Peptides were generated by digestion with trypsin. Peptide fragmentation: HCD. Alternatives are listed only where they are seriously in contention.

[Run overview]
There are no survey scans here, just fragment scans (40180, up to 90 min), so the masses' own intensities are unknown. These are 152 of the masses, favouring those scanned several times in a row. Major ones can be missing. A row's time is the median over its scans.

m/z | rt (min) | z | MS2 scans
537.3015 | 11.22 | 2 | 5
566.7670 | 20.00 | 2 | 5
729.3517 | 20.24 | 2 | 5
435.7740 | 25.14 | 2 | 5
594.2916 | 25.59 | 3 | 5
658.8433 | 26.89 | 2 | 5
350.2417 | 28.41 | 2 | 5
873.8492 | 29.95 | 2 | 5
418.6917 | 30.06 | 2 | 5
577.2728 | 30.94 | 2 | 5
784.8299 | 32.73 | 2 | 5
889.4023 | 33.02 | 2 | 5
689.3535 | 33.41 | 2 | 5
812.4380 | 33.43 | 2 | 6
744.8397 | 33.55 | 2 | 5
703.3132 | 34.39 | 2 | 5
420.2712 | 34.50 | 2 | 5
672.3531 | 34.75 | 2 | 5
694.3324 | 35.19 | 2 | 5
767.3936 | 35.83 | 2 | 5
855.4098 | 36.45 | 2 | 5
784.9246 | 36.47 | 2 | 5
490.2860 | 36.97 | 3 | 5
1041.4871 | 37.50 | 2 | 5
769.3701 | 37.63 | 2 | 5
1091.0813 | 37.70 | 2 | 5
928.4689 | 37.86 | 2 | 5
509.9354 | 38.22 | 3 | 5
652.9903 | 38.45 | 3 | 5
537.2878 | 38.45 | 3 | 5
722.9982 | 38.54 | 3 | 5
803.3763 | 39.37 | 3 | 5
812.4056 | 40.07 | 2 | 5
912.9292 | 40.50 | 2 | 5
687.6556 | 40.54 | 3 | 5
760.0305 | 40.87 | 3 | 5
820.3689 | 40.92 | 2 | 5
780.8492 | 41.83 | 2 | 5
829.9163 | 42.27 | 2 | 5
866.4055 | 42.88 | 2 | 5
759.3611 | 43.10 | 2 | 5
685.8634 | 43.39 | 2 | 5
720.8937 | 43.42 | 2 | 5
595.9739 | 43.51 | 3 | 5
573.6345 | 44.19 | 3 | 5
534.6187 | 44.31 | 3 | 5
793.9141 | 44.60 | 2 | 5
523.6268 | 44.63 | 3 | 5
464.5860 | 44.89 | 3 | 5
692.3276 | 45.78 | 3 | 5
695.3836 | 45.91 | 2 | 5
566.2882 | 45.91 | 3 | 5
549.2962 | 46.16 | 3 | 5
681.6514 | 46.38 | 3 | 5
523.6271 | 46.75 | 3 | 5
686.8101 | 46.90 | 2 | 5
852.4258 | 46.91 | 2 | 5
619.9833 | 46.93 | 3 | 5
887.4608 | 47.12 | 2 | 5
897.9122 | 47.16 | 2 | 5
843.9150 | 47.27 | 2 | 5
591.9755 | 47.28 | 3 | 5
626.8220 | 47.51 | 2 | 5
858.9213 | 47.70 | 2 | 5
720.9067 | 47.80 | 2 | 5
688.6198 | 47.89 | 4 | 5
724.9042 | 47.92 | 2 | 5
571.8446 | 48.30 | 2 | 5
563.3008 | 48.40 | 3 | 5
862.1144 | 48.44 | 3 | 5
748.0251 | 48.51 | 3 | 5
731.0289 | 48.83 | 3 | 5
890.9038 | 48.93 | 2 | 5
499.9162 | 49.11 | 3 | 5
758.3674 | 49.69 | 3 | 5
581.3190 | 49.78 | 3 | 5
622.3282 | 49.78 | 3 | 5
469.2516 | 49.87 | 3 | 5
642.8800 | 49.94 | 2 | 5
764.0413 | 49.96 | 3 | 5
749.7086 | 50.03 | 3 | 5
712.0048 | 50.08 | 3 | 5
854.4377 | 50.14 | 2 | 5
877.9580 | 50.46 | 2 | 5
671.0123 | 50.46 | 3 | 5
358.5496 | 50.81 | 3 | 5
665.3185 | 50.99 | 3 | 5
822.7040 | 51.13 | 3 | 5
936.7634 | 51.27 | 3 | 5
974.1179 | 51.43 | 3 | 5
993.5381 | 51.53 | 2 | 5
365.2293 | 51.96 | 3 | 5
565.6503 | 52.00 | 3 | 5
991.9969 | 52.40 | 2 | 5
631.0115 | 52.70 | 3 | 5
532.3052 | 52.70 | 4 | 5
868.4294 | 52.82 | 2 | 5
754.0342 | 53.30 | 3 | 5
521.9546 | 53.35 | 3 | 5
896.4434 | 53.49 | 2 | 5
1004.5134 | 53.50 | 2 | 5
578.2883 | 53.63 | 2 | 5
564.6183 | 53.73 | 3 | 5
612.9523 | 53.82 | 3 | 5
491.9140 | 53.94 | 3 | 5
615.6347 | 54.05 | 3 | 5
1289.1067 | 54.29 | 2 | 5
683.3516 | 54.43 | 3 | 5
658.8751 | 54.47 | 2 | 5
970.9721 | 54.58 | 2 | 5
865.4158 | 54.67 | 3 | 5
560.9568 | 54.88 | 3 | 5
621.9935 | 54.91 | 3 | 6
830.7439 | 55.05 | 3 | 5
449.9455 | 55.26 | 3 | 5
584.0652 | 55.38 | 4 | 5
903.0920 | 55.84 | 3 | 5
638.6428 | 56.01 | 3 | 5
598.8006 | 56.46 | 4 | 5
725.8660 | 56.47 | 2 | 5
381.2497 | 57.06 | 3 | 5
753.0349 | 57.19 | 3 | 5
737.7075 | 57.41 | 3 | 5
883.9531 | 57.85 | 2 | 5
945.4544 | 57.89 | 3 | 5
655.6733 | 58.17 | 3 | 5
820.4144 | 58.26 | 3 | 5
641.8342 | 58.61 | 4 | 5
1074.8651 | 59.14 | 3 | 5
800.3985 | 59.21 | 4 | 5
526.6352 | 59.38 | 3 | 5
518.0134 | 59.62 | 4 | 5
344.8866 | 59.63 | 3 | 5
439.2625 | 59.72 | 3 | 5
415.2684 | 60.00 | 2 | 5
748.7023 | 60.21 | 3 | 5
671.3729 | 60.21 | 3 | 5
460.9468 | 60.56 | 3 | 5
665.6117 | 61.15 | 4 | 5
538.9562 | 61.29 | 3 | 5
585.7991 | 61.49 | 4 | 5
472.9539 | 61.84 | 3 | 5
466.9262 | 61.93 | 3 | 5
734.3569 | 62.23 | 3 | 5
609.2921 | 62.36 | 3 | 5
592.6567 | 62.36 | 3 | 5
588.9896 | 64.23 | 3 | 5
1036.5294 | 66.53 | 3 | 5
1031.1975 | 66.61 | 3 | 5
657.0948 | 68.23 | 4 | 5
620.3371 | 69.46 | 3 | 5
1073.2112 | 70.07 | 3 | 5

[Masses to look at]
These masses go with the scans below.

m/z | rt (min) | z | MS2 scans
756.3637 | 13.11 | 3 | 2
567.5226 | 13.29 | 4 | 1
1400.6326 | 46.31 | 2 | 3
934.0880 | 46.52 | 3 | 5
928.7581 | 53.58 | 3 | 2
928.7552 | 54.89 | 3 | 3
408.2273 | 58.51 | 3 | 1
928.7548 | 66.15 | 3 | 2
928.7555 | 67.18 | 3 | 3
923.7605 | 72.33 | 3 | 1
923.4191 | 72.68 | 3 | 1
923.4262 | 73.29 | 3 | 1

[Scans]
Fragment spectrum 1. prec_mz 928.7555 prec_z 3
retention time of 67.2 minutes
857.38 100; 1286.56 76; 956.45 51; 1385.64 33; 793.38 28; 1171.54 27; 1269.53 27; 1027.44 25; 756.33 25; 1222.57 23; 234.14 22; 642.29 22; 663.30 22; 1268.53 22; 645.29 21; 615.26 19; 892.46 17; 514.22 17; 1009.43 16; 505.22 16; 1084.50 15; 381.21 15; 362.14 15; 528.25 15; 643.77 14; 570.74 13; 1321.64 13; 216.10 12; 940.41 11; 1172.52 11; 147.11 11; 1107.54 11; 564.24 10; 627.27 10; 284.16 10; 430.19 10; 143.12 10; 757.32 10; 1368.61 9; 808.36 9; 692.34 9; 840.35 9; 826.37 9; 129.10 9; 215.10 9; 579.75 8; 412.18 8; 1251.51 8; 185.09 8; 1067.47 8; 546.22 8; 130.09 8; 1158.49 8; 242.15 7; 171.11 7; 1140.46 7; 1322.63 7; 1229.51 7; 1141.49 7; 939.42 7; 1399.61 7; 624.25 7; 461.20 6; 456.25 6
Best match: TTVM[+15.9949]DVYNSMAGIVDSQVTNNM[+15.9949]FSK (near certain)
Fragment annotation: 857.38 y7, 1286.56 b12, 956.45 y8, 1385.64 y12, 793.38 y7-CH4SO, 1171.54 y10, 1269.53 b12-NH3, 1027.44 b9, 756.33 y6, 1222.57 y11-CH4SO, 234.14 y2, 642.29 y5, 663.30 b6, 1268.53 b12-H2O, 645.29 b6-H2O, 892.46 y8-CH4SO, 1009.43 b9-H2O, 1084.50 y9, 381.21 y3, 362.14 int(VM[+15.9949]D), 528.25 y4, 1321.64 y12-CH4SO, 216.10 int(SQ), 940.41 b8, 147.11 y1, 1107.54 y10-CH4SO, 564.24 b5, 284.16 b3-H2O, 430.19 int(VDSQ), 143.12 int(GI-CO), 1368.61 y12-NH3, 808.36 b7-H2O, 692.34 y6-CH4SO, 840.35 y7-NH3, 826.37 b7, 129.10 y1-H2O, 215.10 int(DV), 185.09 b2-H2O, 1067.47 y9-NH3, 546.22 b5-H2O, 130.09 y1-NH3, 1158.49 b10, 242.15 int(AGI), 171.11 int(GI), 1140.46 b10-H2O, 1229.51 b11, 939.42 y8-NH3, 1399.61 b13

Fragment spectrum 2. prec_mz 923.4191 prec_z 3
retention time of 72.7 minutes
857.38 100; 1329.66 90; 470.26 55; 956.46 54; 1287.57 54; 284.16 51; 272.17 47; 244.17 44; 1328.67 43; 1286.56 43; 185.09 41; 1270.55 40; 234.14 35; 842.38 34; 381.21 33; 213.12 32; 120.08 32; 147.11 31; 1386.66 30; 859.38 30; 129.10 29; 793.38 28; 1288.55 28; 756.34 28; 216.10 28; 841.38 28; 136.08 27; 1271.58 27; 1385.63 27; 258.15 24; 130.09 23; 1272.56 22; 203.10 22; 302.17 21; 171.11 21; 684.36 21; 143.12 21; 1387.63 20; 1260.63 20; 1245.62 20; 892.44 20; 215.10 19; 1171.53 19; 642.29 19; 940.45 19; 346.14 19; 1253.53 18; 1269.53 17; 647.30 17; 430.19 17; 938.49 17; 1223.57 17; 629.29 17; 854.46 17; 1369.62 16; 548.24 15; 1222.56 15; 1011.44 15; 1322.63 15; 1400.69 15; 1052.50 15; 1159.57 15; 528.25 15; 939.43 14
Relative to scan 1, the neutral mass is about 16.01 Da lighter. The peaks in common include that scan's y3, y4, y5, y6, y7, y8, y10 and y12. Shifted by that mass: scan 1's b5 to 548.24, b6 to 647.30, b9 to 1011.44, b12 to 1270.55.
Best match: TTVMDVYNSMAGIVDSQVTNNM[+15.9949]FSK (very likely)
Fragment annotation: 857.38 y7, 956.46 y8, 1287.57 y11 isotope, 284.16 b3-H2O, 1286.56 y11, 185.09 b2-H2O, 1270.55 b12, 234.14 y2, 381.21 y3, 120.08 imm. F, 147.11 y1, 129.10 y1-H2O, 793.38 y7-CH4SO, 756.34 y6, 216.10 int(SQ), 136.08 imm. Y, 1385.63 y12, 130.09 y1-NH3, 203.10 b2, 302.17 b3, 171.11 int(GI), 143.12 int(GI-CO), 215.10 int(DV), 1171.53 y10, 642.29 y5, 346.14 int(VMD), 1253.53 b12-NH3, 1269.53 y11-NH3, 647.30 b6, 430.19 int(VDSQ), 629.29 b6-H2O, 548.24 b5, 1011.44 b9, 528.25 y4, 939.43 y8-NH3

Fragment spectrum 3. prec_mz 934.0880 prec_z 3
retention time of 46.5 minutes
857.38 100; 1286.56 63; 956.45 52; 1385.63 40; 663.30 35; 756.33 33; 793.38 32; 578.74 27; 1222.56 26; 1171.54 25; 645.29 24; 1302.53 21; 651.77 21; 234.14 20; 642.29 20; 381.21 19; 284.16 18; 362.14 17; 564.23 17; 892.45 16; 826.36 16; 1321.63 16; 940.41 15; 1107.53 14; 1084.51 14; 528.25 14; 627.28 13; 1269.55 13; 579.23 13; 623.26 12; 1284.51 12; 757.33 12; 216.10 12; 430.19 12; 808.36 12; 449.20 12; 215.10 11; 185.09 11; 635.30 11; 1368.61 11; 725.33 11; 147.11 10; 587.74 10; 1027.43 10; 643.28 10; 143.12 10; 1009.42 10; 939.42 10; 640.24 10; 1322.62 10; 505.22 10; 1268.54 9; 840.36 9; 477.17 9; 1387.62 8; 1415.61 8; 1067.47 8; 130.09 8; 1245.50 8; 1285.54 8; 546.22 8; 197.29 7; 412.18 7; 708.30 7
Against scan 1, the neutral mass is about 16.00 Da heavier. Recurring here: that scan's y4, y5, y6, y7, y8, y9, y10 and y12. Moved by the same mass: that scan's b11 to 1245.50, b12 to 1302.53, b13 to 1415.61.
Best match: TTVMDVYNSM[+31.9898]AGIVDSQVTNNM[+15.9949]FSK (toss-up); else TTVM[+31.9898]DVYNSMAGIVDSQVTNNM[+15.9949]FSK (long shot)
The fragments leave the site open.
Fragment annotation, taking the likeliest candidate: 857.38 y7, 1286.56 y11, 956.45 y8, 1385.63 y12, 756.33 y6, 793.38 y7-CH4SO, 1222.56 y11-CH4SO, 1171.54 y10, 1302.53 b12, 234.14 y2, 642.29 y5, 381.21 y3, 284.16 b3-H2O, 892.45 y8-CH4SO, 1321.63 y12-CH4SO, 1107.53 y10-CH4SO, 1084.51 y9, 528.25 y4, 1269.55 y11-NH3, 1284.51 b12-H2O, 216.10 int(SQ), 430.19 int(VDSQ), 215.10 int(DV), 185.09 b2-H2O, 1368.61 y12-NH3, 147.11 y1, 939.42 y8-NH3, 1268.54 y11-H2O, 840.36 y7-NH3, 477.17 int(TNNM[+15.9949]), 1387.62 a13, 1415.61 b13, 1067.47 y9-NH3, 130.09 y1-NH3, 1245.50 b11

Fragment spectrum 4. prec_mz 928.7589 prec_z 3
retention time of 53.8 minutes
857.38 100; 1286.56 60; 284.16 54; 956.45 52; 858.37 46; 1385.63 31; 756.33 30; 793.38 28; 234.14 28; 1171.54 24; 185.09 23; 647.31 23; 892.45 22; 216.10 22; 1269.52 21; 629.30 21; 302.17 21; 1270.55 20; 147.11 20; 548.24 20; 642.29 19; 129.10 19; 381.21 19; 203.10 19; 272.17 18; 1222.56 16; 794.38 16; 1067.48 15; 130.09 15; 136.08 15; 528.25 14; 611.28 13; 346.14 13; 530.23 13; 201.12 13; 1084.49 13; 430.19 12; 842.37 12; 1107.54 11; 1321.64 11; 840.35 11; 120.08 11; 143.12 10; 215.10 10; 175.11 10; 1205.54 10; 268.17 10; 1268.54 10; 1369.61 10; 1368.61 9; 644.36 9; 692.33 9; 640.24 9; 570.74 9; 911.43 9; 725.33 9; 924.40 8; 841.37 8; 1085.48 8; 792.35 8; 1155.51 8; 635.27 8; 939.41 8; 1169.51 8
Same precursor as scan 1, but 13 min earlier. A modification may sit on another residue here, which would move the fragments between the two sites. Recurring here: scan 1's y4, y5, y6, y7, y8, y9, y10 and y12.
Best match: TTVMDVYNSM[+15.9949]AGIVDSQVTNNM[+15.9949]FSK (near certain)
Fragment annotation: 857.38 y7, 284.16 b3-H2O, 956.45 y8, 1385.63 y12, 756.33 y6, 793.38 y7-CH4SO, 234.14 y2, 1171.54 y10, 185.09 b2-H2O, 647.31 b6, 892.45 y8-CH4SO, 216.10 int(SQ), 1269.52 b12-NH3, 629.30 b6-H2O, 302.17 b3, 147.11 y1, 548.24 b5, 642.29 y5, 129.10 y1-H2O, 381.21 y3, 203.10 b2, 1222.56 y11-CH4SO, 1067.48 y9-NH3, 130.09 y1-NH3, 136.08 imm. Y, 528.25 y4, 346.14 int(VMD), 530.23 b5-H2O, 201.12 int(TV), 1084.49 y9, 430.19 int(VDSQ), 1107.54 y10-CH4SO, 1321.64 y12-CH4SO, 840.35 y7-NH3, 120.08 imm. F, 215.10 int(DV), 175.11 a2, 1268.54 b12-H2O, 1369.61 y12-NH3 isotope, 1368.61 y12-NH3, 924.40 b8, 792.35 b7-H2O, 635.27 y11-NH3++, 939.41 y8-NH3

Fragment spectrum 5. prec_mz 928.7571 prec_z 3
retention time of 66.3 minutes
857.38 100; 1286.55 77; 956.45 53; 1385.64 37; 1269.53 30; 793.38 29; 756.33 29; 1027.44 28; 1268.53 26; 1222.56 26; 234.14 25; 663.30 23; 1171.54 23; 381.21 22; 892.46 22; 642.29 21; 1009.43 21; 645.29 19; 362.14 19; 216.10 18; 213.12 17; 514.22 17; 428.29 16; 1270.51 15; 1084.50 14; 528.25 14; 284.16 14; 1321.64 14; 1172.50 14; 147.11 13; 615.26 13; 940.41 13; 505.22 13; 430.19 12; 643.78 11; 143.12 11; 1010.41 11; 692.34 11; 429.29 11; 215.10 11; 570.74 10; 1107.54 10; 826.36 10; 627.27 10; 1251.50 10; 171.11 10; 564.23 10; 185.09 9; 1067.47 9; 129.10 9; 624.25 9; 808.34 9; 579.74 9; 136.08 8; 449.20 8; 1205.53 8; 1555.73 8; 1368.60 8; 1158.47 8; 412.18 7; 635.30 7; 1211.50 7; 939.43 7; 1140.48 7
The same precursor as scan 1. Shared peaks include scan 1's y4, y5, y6, y7, y8, y9, y10 and y12.
Best match: TTVM[+15.9949]DVYNSMAGIVDSQVTNNM[+15.9949]FSK (near certain)
Fragment annotation: 857.38 y7, 1286.55 b12, 956.45 y8, 1385.64 y12, 1269.53 b12-NH3, 793.38 y7-CH4SO, 756.33 y6, 1027.44 b9, 1268.53 b12-H2O, 1222.56 y11-CH4SO, 234.14 y2, 663.30 b6, 1171.54 y10, 381.21 y3, 642.29 y5, 1009.43 b9-H2O, 645.29 b6-H2O, 362.14 int(VM[+15.9949]D), 216.10 int(SQ), 1084.50 y9, 528.25 y4, 284.16 b3-H2O, 1321.64 y12-CH4SO, 147.11 y1, 940.41 b8, 430.19 int(VDSQ), 643.78 y11++, 143.12 int(GI-CO), 1010.41 b9-NH3, 215.10 int(DV), 1107.54 y10-CH4SO, 826.36 b7, 171.11 int(GI), 564.23 b5, 185.09 b2-H2O, 1067.47 y9-NH3, 129.10 y1-H2O, 808.34 b7-H2O, 136.08 imm. Y, 449.20 b4, 1555.73 y14, 1368.60 y12-NH3, 1158.47 b10, 1211.50 b11-H2O, 939.43 y8-NH3, 1140.48 b10-H2O

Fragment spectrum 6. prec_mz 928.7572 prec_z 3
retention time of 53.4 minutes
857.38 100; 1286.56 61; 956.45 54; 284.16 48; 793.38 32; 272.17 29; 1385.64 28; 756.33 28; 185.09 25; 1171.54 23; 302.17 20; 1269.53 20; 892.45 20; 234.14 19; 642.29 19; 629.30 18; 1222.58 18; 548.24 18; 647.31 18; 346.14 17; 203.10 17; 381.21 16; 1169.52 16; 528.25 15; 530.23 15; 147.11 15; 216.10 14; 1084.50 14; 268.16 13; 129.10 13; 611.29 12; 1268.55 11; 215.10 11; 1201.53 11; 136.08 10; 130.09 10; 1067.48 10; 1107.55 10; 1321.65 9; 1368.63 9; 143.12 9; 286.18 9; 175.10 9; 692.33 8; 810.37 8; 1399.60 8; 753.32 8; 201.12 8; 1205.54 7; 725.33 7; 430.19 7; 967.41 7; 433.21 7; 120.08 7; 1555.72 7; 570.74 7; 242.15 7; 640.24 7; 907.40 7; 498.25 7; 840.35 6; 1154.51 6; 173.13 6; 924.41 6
The same precursor as scan 5, but 13 min earlier. A modification may sit on another residue here, which would move the fragments between the two sites. Recurring here: that scan's y4, y5, y6, y7, y8, y9, y10 and y12.
Best match: TTVMDVYNSM[+15.9949]AGIVDSQVTNNM[+15.9949]FSK (near certain)
Fragment annotation: 857.38 y7, 956.45 y8, 284.16 b3-H2O, 793.38 y7-CH4SO, 1385.64 y12, 756.33 y6, 185.09 b2-H2O, 1171.54 y10, 302.17 b3, 892.45 y8-CH4SO, 234.14 y2, 642.29 y5, 629.30 b6-H2O, 1222.58 y11-CH4SO, 548.24 b5, 647.31 b6, 346.14 int(VMD), 203.10 b2, 381.21 y3, 528.25 y4, 530.23 b5-H2O, 147.11 y1, 216.10 int(SQ), 1084.50 y9, 129.10 y1-H2O, 215.10 int(DV), 136.08 imm. Y, 130.09 y1-NH3, 1067.48 y9-NH3, 1107.55 y10-CH4SO, 1321.65 y12-CH4SO, 175.10 a2, 810.37 b7, 201.12 int(TV), 430.19 int(VDSQ), 433.21 b4, 120.08 imm. F, 242.15 int(AGI), 840.35 y7-NH3, 1154.51 y10-NH3, 173.13 int(TV-CO), 924.41 b8

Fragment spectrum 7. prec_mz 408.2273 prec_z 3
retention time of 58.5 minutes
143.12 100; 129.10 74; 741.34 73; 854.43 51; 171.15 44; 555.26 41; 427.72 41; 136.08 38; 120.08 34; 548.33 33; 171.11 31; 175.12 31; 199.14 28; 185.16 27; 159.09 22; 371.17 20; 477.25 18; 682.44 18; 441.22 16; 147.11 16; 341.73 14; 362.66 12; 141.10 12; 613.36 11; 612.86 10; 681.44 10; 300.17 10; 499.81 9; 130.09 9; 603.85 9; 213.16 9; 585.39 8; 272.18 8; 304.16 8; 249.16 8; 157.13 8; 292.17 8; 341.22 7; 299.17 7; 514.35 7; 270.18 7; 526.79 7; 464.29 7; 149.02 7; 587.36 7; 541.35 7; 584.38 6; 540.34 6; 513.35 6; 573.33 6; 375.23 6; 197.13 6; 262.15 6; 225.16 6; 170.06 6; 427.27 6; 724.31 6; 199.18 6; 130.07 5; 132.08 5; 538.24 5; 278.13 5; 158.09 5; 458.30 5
Best match: GLVVLWNHER (near certain)
Fragment annotation: 143.12 a2, 741.34 y5, 854.43 y6, 171.15 int(VV-CO), 555.26 y4, 427.72 y6++, 171.11 b2, 175.12 y1, 199.14 int(VV), 185.16 int(LV-CO), 159.09 imm. W, 371.17 y5++, 477.25 y7++, 441.22 y3, 362.66 y5-NH3++, 300.17 int(LW), 213.16 int(LV), 272.18 int(LW-CO), 304.16 y2, 270.18 b3, 526.79 y8++, 724.31 y5-NH3, 538.24 y4-NH3, 278.13 y4++, 158.09 y1-NH3

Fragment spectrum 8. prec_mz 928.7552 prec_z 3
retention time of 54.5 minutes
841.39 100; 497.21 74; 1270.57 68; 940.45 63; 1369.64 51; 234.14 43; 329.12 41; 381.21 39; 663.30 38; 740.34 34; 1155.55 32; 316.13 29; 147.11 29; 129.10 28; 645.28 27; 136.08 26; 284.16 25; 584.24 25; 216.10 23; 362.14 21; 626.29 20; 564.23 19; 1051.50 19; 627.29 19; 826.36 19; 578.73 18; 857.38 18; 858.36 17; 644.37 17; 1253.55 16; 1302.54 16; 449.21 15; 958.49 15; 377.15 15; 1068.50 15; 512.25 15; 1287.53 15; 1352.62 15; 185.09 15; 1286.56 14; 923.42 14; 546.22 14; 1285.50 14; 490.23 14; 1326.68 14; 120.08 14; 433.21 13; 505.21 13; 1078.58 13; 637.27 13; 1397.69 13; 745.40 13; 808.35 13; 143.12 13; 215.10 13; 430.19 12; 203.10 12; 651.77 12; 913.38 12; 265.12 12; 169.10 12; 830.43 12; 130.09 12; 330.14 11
Same precursor as scan 1, but 13 min earlier. A modification may sit on another residue here, which would move the fragments between the two sites. Recurring here: that scan's b5, b6, b7, y1, y2 and y3.
Best match: TTVM[+15.9949]DVYNSM[+15.9949]AGIVDSQVTNNMFSK (near certain)
Fragment annotation: 841.39 y7, 1270.57 y11, 940.45 y8, 1369.64 y12, 234.14 y2, 381.21 y3, 663.30 b6, 740.34 y6, 1155.55 y10, 147.11 y1, 129.10 y1-H2O, 645.28 b6-H2O, 136.08 imm. Y, 284.16 b3-H2O, 216.10 int(SQ), 362.14 int(VM[+15.9949]D), 626.29 y5, 564.23 b5, 826.36 b7, 1253.55 y11-NH3, 1302.54 b12, 449.21 b4, 512.25 y4, 1352.62 y12-NH3, 185.09 b2-H2O, 546.22 b5-H2O, 1285.50 b12-NH3, 120.08 imm. F, 808.35 b7-H2O, 215.10 int(DV), 430.19 int(VDSQ), 203.10 b2, 130.09 y1-NH3

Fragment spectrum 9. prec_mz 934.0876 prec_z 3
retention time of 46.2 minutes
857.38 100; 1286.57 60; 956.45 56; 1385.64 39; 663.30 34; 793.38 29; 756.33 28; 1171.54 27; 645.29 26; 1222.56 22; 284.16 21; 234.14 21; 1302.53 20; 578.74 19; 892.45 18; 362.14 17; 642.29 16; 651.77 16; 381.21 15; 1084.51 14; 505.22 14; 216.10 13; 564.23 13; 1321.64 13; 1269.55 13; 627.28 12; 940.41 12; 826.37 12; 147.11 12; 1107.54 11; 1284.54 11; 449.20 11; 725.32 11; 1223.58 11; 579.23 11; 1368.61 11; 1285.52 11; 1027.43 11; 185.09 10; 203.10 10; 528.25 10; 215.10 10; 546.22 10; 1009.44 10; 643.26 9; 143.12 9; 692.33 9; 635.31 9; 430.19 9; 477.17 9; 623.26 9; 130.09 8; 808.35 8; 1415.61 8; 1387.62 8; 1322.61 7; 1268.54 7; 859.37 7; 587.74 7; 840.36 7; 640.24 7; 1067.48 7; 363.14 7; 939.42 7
Relative to scan 4, this peptide measures about 15.99 Da heavier. Shared peaks include scan 4's y4, y5, y6, y7, y8, y9, y10 and y12.
Best match: TTVMDVYNSM[+31.9898]AGIVDSQVTNNM[+15.9949]FSK (likely); else TTVM[+31.9898]DVYNSMAGIVDSQVTNNM[+15.9949]FSK (long shot)
The fragments leave the site open.
Fragment annotation, taking the likeliest candidate: 857.38 y7, 1286.57 y11, 956.45 y8, 1385.64 y12, 793.38 y7-CH4SO, 756.33 y6, 1171.54 y10, 1222.56 y11-CH4SO, 284.16 b3-H2O, 234.14 y2, 1302.53 b12, 892.45 y8-CH4SO, 642.29 y5, 381.21 y3, 1084.51 y9, 216.10 int(SQ), 1321.64 y12-CH4SO, 1269.55 y11-NH3, 147.11 y1, 1107.54 y10-CH4SO, 1284.54 b12-H2O, 1368.61 y12-NH3, 1285.52 b12-NH3, 185.09 b2-H2O, 203.10 b2, 528.25 y4, 215.10 int(DV), 430.19 int(VDSQ), 477.17 int(TNNM[+15.9949]), 130.09 y1-NH3, 1415.61 b13, 1387.62 a13, 840.36 y7-NH3, 1067.48 y9-NH3, 939.42 y8-NH3

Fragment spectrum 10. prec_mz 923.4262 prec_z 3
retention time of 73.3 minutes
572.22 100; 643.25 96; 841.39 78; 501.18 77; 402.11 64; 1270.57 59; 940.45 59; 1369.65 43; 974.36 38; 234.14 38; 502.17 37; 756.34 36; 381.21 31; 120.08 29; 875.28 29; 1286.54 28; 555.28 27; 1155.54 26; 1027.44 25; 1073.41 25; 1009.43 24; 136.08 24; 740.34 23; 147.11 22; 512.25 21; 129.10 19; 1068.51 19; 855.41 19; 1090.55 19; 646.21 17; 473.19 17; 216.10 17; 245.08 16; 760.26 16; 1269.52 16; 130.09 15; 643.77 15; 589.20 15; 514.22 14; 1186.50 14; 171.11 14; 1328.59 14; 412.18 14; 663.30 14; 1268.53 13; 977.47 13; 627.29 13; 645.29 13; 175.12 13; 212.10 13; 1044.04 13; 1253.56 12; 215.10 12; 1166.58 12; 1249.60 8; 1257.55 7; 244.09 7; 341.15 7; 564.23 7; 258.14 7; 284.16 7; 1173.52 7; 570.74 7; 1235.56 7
The same precursor as scan 2. A modification may sit on another residue here, which would move the fragments between the two sites. Recurring here: scan 2's y1, y2 and y3.
Best match: TTVM[+15.9949]DVYNSMAGIVDSQVTNNMFSK (near certain)
Fragment annotation: 841.39 y7, 1270.57 y11, 940.45 y8, 1369.65 y12, 234.14 y2, 381.21 y3, 120.08 imm. F, 1286.54 b12, 1155.54 y10, 1027.44 b9, 1009.43 b9-H2O, 136.08 imm. Y, 740.34 y6, 147.11 y1, 512.25 y4, 129.10 y1-H2O, 1068.51 y9, 216.10 int(SQ), 1269.52 b12-NH3, 130.09 y1-NH3, 171.11 int(GI), 663.30 b6, 1268.53 b12-H2O, 645.29 b6-H2O, 1253.56 y11-NH3, 215.10 int(DV), 564.23 b5, 284.16 b3-H2O

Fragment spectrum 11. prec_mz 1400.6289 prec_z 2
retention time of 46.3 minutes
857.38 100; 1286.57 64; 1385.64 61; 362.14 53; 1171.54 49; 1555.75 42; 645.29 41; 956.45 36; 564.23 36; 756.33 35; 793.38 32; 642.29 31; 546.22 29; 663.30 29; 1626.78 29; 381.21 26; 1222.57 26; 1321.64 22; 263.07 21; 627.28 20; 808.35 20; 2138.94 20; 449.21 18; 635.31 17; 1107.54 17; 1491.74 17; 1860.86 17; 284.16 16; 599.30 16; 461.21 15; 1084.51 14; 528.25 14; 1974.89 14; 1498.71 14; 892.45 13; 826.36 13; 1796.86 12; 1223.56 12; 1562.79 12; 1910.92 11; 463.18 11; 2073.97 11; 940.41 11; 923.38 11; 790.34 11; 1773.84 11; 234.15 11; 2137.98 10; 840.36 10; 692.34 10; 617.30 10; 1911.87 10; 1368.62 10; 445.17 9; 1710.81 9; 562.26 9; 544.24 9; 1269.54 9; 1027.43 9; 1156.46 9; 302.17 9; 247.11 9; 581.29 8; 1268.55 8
Best match: TTVMDVYNSM[+31.9898]AGIVDSQVTNNM[+15.9949]FSK (toss-up); else TTVM[+31.9898]DVYNSMAGIVDSQVTNNM[+15.9949]FSK (toss-up)
The fragments leave the site open.
Fragment annotation, taking the likeliest candidate: 857.38 y7, 1286.57 y11, 1385.64 y12, 1171.54 y10, 1555.75 y14, 956.45 y8, 756.33 y6, 793.38 y7-CH4SO, 642.29 y5, 1626.78 y15, 381.21 y3, 1222.57 y11-CH4SO, 1321.64 y12-CH4SO, 1107.54 y10-CH4SO, 1491.74 y14-CH4SO, 284.16 b3-H2O, 1084.51 y9, 528.25 y4, 892.45 y8-CH4SO, 1562.79 y15-CH4SO, 234.15 y2, 840.36 y7-NH3, 692.34 y6-CH4SO, 1368.62 y12-NH3, 1269.54 y11-NH3, 1156.46 b10-H2O, 302.17 b3, 1268.55 y11-H2O

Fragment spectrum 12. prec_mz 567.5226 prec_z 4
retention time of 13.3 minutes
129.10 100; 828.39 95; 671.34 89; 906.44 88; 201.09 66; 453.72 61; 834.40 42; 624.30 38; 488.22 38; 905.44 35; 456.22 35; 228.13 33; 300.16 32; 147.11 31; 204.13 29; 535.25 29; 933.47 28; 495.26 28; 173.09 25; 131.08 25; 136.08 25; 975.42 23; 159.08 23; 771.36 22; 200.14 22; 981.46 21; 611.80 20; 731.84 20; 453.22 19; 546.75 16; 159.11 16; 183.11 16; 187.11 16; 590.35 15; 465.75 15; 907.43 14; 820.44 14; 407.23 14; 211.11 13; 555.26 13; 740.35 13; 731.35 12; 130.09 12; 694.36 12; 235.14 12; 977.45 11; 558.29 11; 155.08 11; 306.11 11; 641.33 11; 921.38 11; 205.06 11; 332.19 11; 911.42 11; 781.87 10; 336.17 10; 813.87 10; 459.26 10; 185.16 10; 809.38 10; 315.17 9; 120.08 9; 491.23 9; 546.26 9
Best match: AKQNQAM[+15.9949]QELQDEM[+15.9949]DSLKK (near certain)
Fragment annotation: 129.10 y1-H2O, 147.11 y1, 200.14 b2, 981.46 y8, 611.80 y10++, 731.84 y12-NH3++, 546.75 y9-NH3++, 159.11 y4+++, 183.11 b2-NH3, 590.35 y5, 555.26 y9++, 740.35 y12++, 731.35 y12-H2O++, 130.09 y1-NH3, 641.33 b6, 781.87 y13-CH4SO++, 813.87 y13++, 491.23 y8++, 546.26 y9-H2O++

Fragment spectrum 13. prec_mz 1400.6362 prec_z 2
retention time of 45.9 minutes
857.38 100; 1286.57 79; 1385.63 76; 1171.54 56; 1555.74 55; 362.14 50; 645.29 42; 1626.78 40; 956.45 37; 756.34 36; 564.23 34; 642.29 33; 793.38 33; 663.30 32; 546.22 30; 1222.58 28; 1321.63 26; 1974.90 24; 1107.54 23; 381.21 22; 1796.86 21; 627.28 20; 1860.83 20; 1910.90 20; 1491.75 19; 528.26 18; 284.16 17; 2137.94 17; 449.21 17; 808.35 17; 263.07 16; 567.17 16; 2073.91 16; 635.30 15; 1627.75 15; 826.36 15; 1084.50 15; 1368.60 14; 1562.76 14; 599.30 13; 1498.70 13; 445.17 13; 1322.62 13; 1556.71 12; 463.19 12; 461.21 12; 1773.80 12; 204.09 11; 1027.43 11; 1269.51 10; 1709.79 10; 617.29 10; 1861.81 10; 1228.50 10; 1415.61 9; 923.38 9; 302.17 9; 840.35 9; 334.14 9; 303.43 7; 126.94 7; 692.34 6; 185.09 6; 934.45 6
Best match: TTVMDVYNSM[+31.9898]AGIVDSQVTNNM[+15.9949]FSK (toss-up); else TTVM[+31.9898]DVYNSMAGIVDSQVTNNM[+15.9949]FSK (long shot)
The fragments leave the site open.
Fragment annotation, taking the likeliest candidate: 857.38 y7, 1286.57 y11, 1385.63 y12, 1171.54 y10, 1555.74 y14, 1626.78 y15, 956.45 y8, 756.34 y6, 642.29 y5, 793.38 y7-CH4SO, 1321.63 y12-CH4SO, 1107.54 y10-CH4SO, 381.21 y3, 284.16 b3-H2O, 1084.50 y9, 1368.60 y12-NH3, 1498.70 y13, 1415.61 b13, 302.17 b3, 840.35 y7-NH3, 692.34 y6-CH4SO, 185.09 b2-H2O

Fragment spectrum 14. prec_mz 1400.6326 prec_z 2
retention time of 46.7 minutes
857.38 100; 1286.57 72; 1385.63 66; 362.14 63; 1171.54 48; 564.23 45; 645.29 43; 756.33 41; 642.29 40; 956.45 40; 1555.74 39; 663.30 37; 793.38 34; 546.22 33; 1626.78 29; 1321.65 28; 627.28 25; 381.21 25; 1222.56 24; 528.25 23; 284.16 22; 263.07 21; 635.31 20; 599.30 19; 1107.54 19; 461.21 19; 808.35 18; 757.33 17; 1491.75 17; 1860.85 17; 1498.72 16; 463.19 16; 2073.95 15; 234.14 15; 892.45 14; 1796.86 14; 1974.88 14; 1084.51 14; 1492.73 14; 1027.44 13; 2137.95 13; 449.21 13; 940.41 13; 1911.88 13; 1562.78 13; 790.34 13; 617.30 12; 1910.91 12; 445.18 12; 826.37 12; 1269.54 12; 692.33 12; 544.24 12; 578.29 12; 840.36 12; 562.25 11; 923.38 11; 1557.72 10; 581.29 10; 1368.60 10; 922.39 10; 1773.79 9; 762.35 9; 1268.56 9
Best match: TTVMDVYNSM[+31.9898]AGIVDSQVTNNM[+15.9949]FSK (toss-up); else TTVM[+31.9898]DVYNSMAGIVDSQVTNNM[+15.9949]FSK (toss-up)
The fragments leave the site open.
Fragment annotation, taking the likeliest candidate: 857.38 y7, 1286.57 y11, 1385.63 y12, 1171.54 y10, 756.33 y6, 642.29 y5, 956.45 y8, 1555.74 y14, 793.38 y7-CH4SO, 1626.78 y15, 1321.65 y12-CH4SO, 381.21 y3, 1222.56 y11-CH4SO, 528.25 y4, 284.16 b3-H2O, 1107.54 y10-CH4SO, 1491.75 y14-CH4SO, 1498.72 y13, 234.14 y2, 892.45 y8-CH4SO, 1084.51 y9, 1562.78 y15-CH4SO, 1269.54 y11-NH3, 692.33 y6-CH4SO, 578.29 y5-CH4SO, 840.36 y7-NH3, 1368.60 y12-NH3, 1268.56 y11-H2O

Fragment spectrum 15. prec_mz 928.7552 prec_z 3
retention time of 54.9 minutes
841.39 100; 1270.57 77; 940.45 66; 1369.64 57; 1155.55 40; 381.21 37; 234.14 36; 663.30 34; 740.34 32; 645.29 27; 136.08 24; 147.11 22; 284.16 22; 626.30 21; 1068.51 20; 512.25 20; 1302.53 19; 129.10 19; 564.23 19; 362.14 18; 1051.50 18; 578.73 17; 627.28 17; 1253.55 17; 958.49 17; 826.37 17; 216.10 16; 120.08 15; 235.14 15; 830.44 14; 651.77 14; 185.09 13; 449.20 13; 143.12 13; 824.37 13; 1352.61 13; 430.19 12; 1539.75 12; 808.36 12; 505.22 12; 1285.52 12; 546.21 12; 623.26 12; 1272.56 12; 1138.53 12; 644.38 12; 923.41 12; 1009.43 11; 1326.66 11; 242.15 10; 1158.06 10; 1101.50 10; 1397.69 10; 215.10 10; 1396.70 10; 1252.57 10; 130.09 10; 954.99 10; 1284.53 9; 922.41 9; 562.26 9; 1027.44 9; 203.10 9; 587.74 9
The same precursor as scan 8 and at about the same time. Recurring here: scan 8's y4, y5, y6, y7, y8, y10, y11 and y12.
Best match: TTVM[+15.9949]DVYNSM[+15.9949]AGIVDSQVTNNMFSK (near certain)
Fragment annotation: 841.39 y7, 1270.57 y11, 940.45 y8, 1369.64 y12, 1155.55 y10, 381.21 y3, 234.14 y2, 663.30 b6, 740.34 y6, 645.29 b6-H2O, 136.08 imm. Y, 147.11 y1, 284.16 b3-H2O, 626.30 y5, 1068.51 y9, 512.25 y4, 1302.53 b12, 129.10 y1-H2O, 564.23 b5, 362.14 int(VM[+15.9949]D), 1253.55 y11-NH3, 826.37 b7, 216.10 int(SQ), 120.08 imm. F, 185.09 b2-H2O, 449.20 b4, 824.37 y7-NH3, 1352.61 y12-NH3, 430.19 int(VDSQ), 1539.75 y14, 808.36 b7-H2O, 1285.52 b12-H2O isotope, 1138.53 y10-NH3, 1009.43 b9-H2O, 242.15 int(AGI), 215.10 int(DV), 1252.57 y11-H2O, 130.09 y1-NH3, 1284.53 b12-H2O, 1027.44 b9, 203.10 b2

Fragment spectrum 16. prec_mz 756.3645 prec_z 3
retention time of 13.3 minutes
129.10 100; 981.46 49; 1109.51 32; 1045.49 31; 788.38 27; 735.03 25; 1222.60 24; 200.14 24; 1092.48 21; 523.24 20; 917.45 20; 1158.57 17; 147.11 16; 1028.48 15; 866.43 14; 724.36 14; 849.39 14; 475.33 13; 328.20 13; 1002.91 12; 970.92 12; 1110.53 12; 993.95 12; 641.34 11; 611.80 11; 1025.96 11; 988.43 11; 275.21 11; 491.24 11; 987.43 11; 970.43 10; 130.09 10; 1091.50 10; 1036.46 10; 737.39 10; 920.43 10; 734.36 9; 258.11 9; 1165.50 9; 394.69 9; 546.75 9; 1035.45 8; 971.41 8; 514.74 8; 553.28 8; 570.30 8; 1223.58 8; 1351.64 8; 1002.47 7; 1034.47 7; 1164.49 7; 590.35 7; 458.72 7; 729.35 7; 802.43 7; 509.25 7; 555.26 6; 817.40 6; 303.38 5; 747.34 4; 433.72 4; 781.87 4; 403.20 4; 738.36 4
The same neutral mass as scan 12, in a different charge state and at about the same time. Shared peaks include that scan's b2, b6, y1, y5, y8, y8++, y9++ and y10++.
Best match: AKQNQAM[+15.9949]QELQDEM[+15.9949]DSLKK (very likely)
Fragment annotation: 129.10 y1-H2O, 981.46 y8, 1109.51 y9, 1045.49 b9, 788.38 b7, 735.03 p-CH4SO+++, 1222.60 y10, 200.14 b2, 1092.48 y9-NH3, 523.24 b9++, 917.45 y8-CH4SO, 1158.57 b10, 147.11 y1, 866.43 y7, 849.39 y14++, 475.33 y4, 328.20 b3, 641.34 b6, 611.80 y10++, 1025.96 y17-NH3++, 988.43 b17-NH3++, 275.21 y2, 491.24 y8++, 970.43 y16++, 130.09 y1-NH3, 1091.50 y9-H2O, 737.39 y6, 258.11 int(QE), 394.69 b7++, 546.75 y9-NH3++, 553.28 b5-NH3, 570.30 b5, 1351.64 y11, 1002.47 y17-CH4SO++, 1034.47 y17++, 590.35 y5, 458.72 b8++, 802.43 y7-CH4SO, 555.26 y9++, 433.72 y7++

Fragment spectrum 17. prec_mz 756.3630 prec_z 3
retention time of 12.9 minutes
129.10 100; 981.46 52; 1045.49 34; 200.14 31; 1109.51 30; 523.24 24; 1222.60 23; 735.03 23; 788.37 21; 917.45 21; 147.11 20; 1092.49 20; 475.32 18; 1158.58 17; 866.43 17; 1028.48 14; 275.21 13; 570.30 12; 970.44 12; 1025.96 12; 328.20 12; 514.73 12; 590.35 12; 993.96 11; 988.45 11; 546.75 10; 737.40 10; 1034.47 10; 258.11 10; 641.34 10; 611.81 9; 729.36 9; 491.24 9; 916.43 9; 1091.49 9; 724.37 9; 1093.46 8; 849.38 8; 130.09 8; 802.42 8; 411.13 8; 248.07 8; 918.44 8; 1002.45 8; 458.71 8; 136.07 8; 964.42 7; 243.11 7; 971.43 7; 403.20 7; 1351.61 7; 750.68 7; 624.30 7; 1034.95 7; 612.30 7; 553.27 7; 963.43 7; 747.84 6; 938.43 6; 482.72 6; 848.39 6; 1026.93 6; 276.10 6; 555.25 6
The same precursor as scan 16 and at about the same time. Recurring here: scan 16's y8++, y9, y9++, y10, y10++, y14++, y16++ and y17++.
Best match: AKQNQAM[+15.9949]QELQDEM[+15.9949]DSLKK (near certain)
Fragment annotation: 129.10 y1-H2O, 981.46 y8, 1045.49 b9, 200.14 b2, 1109.51 y9, 523.24 b9++, 1222.60 y10, 735.03 p-CH4SO+++, 788.37 b7, 917.45 y8-CH4SO, 147.11 y1, 1092.49 y9-NH3, 475.32 y4, 1158.58 b10, 866.43 y7, 275.21 y2, 570.30 b5, 970.44 y16++, 1025.96 y17-NH3++, 328.20 b3, 514.73 b9-NH3++, 590.35 y5, 546.75 y9-NH3++, 737.40 y6, 1034.47 y17++, 258.11 int(QE), 641.34 b6, 611.81 y10++, 491.24 y8++, 916.43 b8, 1091.49 y9-H2O, 849.38 y14++, 130.09 y1-NH3, 458.71 b8++, 964.42 y8-NH3, 750.68 p-NH3+++, 624.30 b6-NH3, 553.27 b5-NH3, 963.43 y8-H2O, 482.72 y8-NH3++, 555.25 y9++

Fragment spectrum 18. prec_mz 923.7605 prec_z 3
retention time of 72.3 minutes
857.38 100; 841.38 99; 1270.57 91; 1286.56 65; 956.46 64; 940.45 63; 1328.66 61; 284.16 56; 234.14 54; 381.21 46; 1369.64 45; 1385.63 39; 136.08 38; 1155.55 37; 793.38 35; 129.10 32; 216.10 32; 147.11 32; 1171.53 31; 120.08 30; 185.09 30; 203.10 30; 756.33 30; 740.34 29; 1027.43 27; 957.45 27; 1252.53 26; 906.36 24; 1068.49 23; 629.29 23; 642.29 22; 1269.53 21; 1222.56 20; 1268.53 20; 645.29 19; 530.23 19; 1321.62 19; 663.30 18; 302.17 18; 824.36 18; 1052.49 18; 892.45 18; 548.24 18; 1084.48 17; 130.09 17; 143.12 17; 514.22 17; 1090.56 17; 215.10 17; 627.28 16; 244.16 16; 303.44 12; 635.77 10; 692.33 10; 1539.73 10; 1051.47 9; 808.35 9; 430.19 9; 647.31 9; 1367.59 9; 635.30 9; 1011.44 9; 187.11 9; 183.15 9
Best match: TTVMDVYNSM[+15.9949]AGIVDSQVTNNMFSK isolated at M+1 (likely); else TTVMDVYNSMAGIVDSQVTNNM[+15.9949]FSK isolated at M+1 (long shot); else TTVM[+15.9949]DVYNSMAGIVDSQVTNNMFSK isolated at M+1 (long shot)
The fragments leave the site open.
Fragment annotation, taking the likeliest candidate: 841.38 y7, 1270.57 y11, 940.45 y8, 284.16 b3-H2O, 234.14 y2, 381.21 y3, 1369.64 y12, 136.08 imm. Y, 1155.55 y10, 129.10 y1-H2O, 216.10 int(SQ), 147.11 y1, 120.08 imm. F, 185.09 b2-H2O, 203.10 b2, 740.34 y6, 629.29 b6-H2O, 1269.53 b12-H2O isotope, 1268.53 b12-H2O, 530.23 b5-H2O, 302.17 b3, 824.36 y7-NH3, 548.24 b5, 130.09 y1-NH3, 215.10 int(DV), 627.28 y11-NH3++, 1539.73 y14, 1051.47 y9-NH3, 430.19 int(VDSQ), 647.31 b6, 1011.44 b9, 187.11 int(DV-CO)

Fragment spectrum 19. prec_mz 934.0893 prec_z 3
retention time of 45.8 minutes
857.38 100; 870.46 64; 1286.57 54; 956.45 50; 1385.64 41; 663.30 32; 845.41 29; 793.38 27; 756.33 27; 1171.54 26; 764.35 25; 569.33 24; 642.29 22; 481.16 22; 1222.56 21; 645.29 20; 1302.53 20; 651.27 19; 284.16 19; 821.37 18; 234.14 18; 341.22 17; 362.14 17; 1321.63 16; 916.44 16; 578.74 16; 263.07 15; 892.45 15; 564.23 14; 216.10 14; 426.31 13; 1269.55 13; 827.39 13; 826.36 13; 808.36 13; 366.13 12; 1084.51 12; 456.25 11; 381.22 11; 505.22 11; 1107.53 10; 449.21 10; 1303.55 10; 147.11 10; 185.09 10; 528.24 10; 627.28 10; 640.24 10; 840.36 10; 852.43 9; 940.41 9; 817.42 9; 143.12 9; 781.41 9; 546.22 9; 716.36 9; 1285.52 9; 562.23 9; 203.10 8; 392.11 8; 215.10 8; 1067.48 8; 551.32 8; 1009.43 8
Relative to scan 4, the neutral mass is about 15.99 Da heavier. Recurring here: that scan's y4, y5, y6, y7, y8, y9, y10 and y12.
Best match: TTVM[+31.9898]DVYNSMAGIVDSQVTNNM[+15.9949]FSK (toss-up); else TTVMDVYNSM[+31.9898]AGIVDSQVTNNM[+15.9949]FSK (long shot)
The fragments leave the site open.
Fragment annotation, taking the likeliest candidate: 857.38 y7, 1286.57 y11, 956.45 y8, 1385.64 y12, 793.38 y7-CH4SO, 756.33 y6, 1171.54 y10, 642.29 y5, 1302.53 b12, 284.16 b3-H2O, 234.14 y2, 341.22 int(AGIV), 1321.63 y12-CH4SO, 892.45 y8-CH4SO, 216.10 int(SQ), 1269.55 y11-NH3, 1084.51 y9, 381.22 y3, 147.11 y1, 185.09 b2-H2O, 528.24 y4, 840.36 y7-NH3, 1285.52 b12-NH3, 203.10 b2, 215.10 int(DV), 1067.48 y9-NH3

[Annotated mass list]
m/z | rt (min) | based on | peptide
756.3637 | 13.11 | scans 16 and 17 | AKQNQAM[+15.9949]QELQDEM[+15.9949]DSLKK
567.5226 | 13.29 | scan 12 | AKQNQAM[+15.9949]QELQDEM[+15.9949]DSLKK
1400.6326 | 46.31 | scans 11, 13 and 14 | TTVMDVYNSM[+31.9898]AGIVDSQVTNNM[+15.9949]FSK (site uncertain)
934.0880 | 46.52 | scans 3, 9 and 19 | TTVMDVYNSM[+31.9898]AGIVDSQVTNNM[+15.9949]FSK (site uncertain)
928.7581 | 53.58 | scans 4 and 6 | TTVMDVYNSM[+15.9949]AGIVDSQVTNNM[+15.9949]FSK
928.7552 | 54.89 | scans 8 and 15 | TTVM[+15.9949]DVYNSM[+15.9949]AGIVDSQVTNNMFSK
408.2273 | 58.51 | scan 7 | GLVVLWNHER
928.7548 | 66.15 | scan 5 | TTVM[+15.9949]DVYNSMAGIVDSQVTNNM[+15.9949]FSK
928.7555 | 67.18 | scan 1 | TTVM[+15.9949]DVYNSMAGIVDSQVTNNM[+15.9949]FSK
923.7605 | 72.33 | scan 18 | TTVMDVYNSM[+15.9949]AGIVDSQVTNNMFSK isolated at M+1 (site uncertain)
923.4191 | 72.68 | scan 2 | TTVMDVYNSMAGIVDSQVTNNM[+15.9949]FSK
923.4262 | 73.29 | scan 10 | TTVM[+15.9949]DVYNSMAGIVDSQVTNNMFSK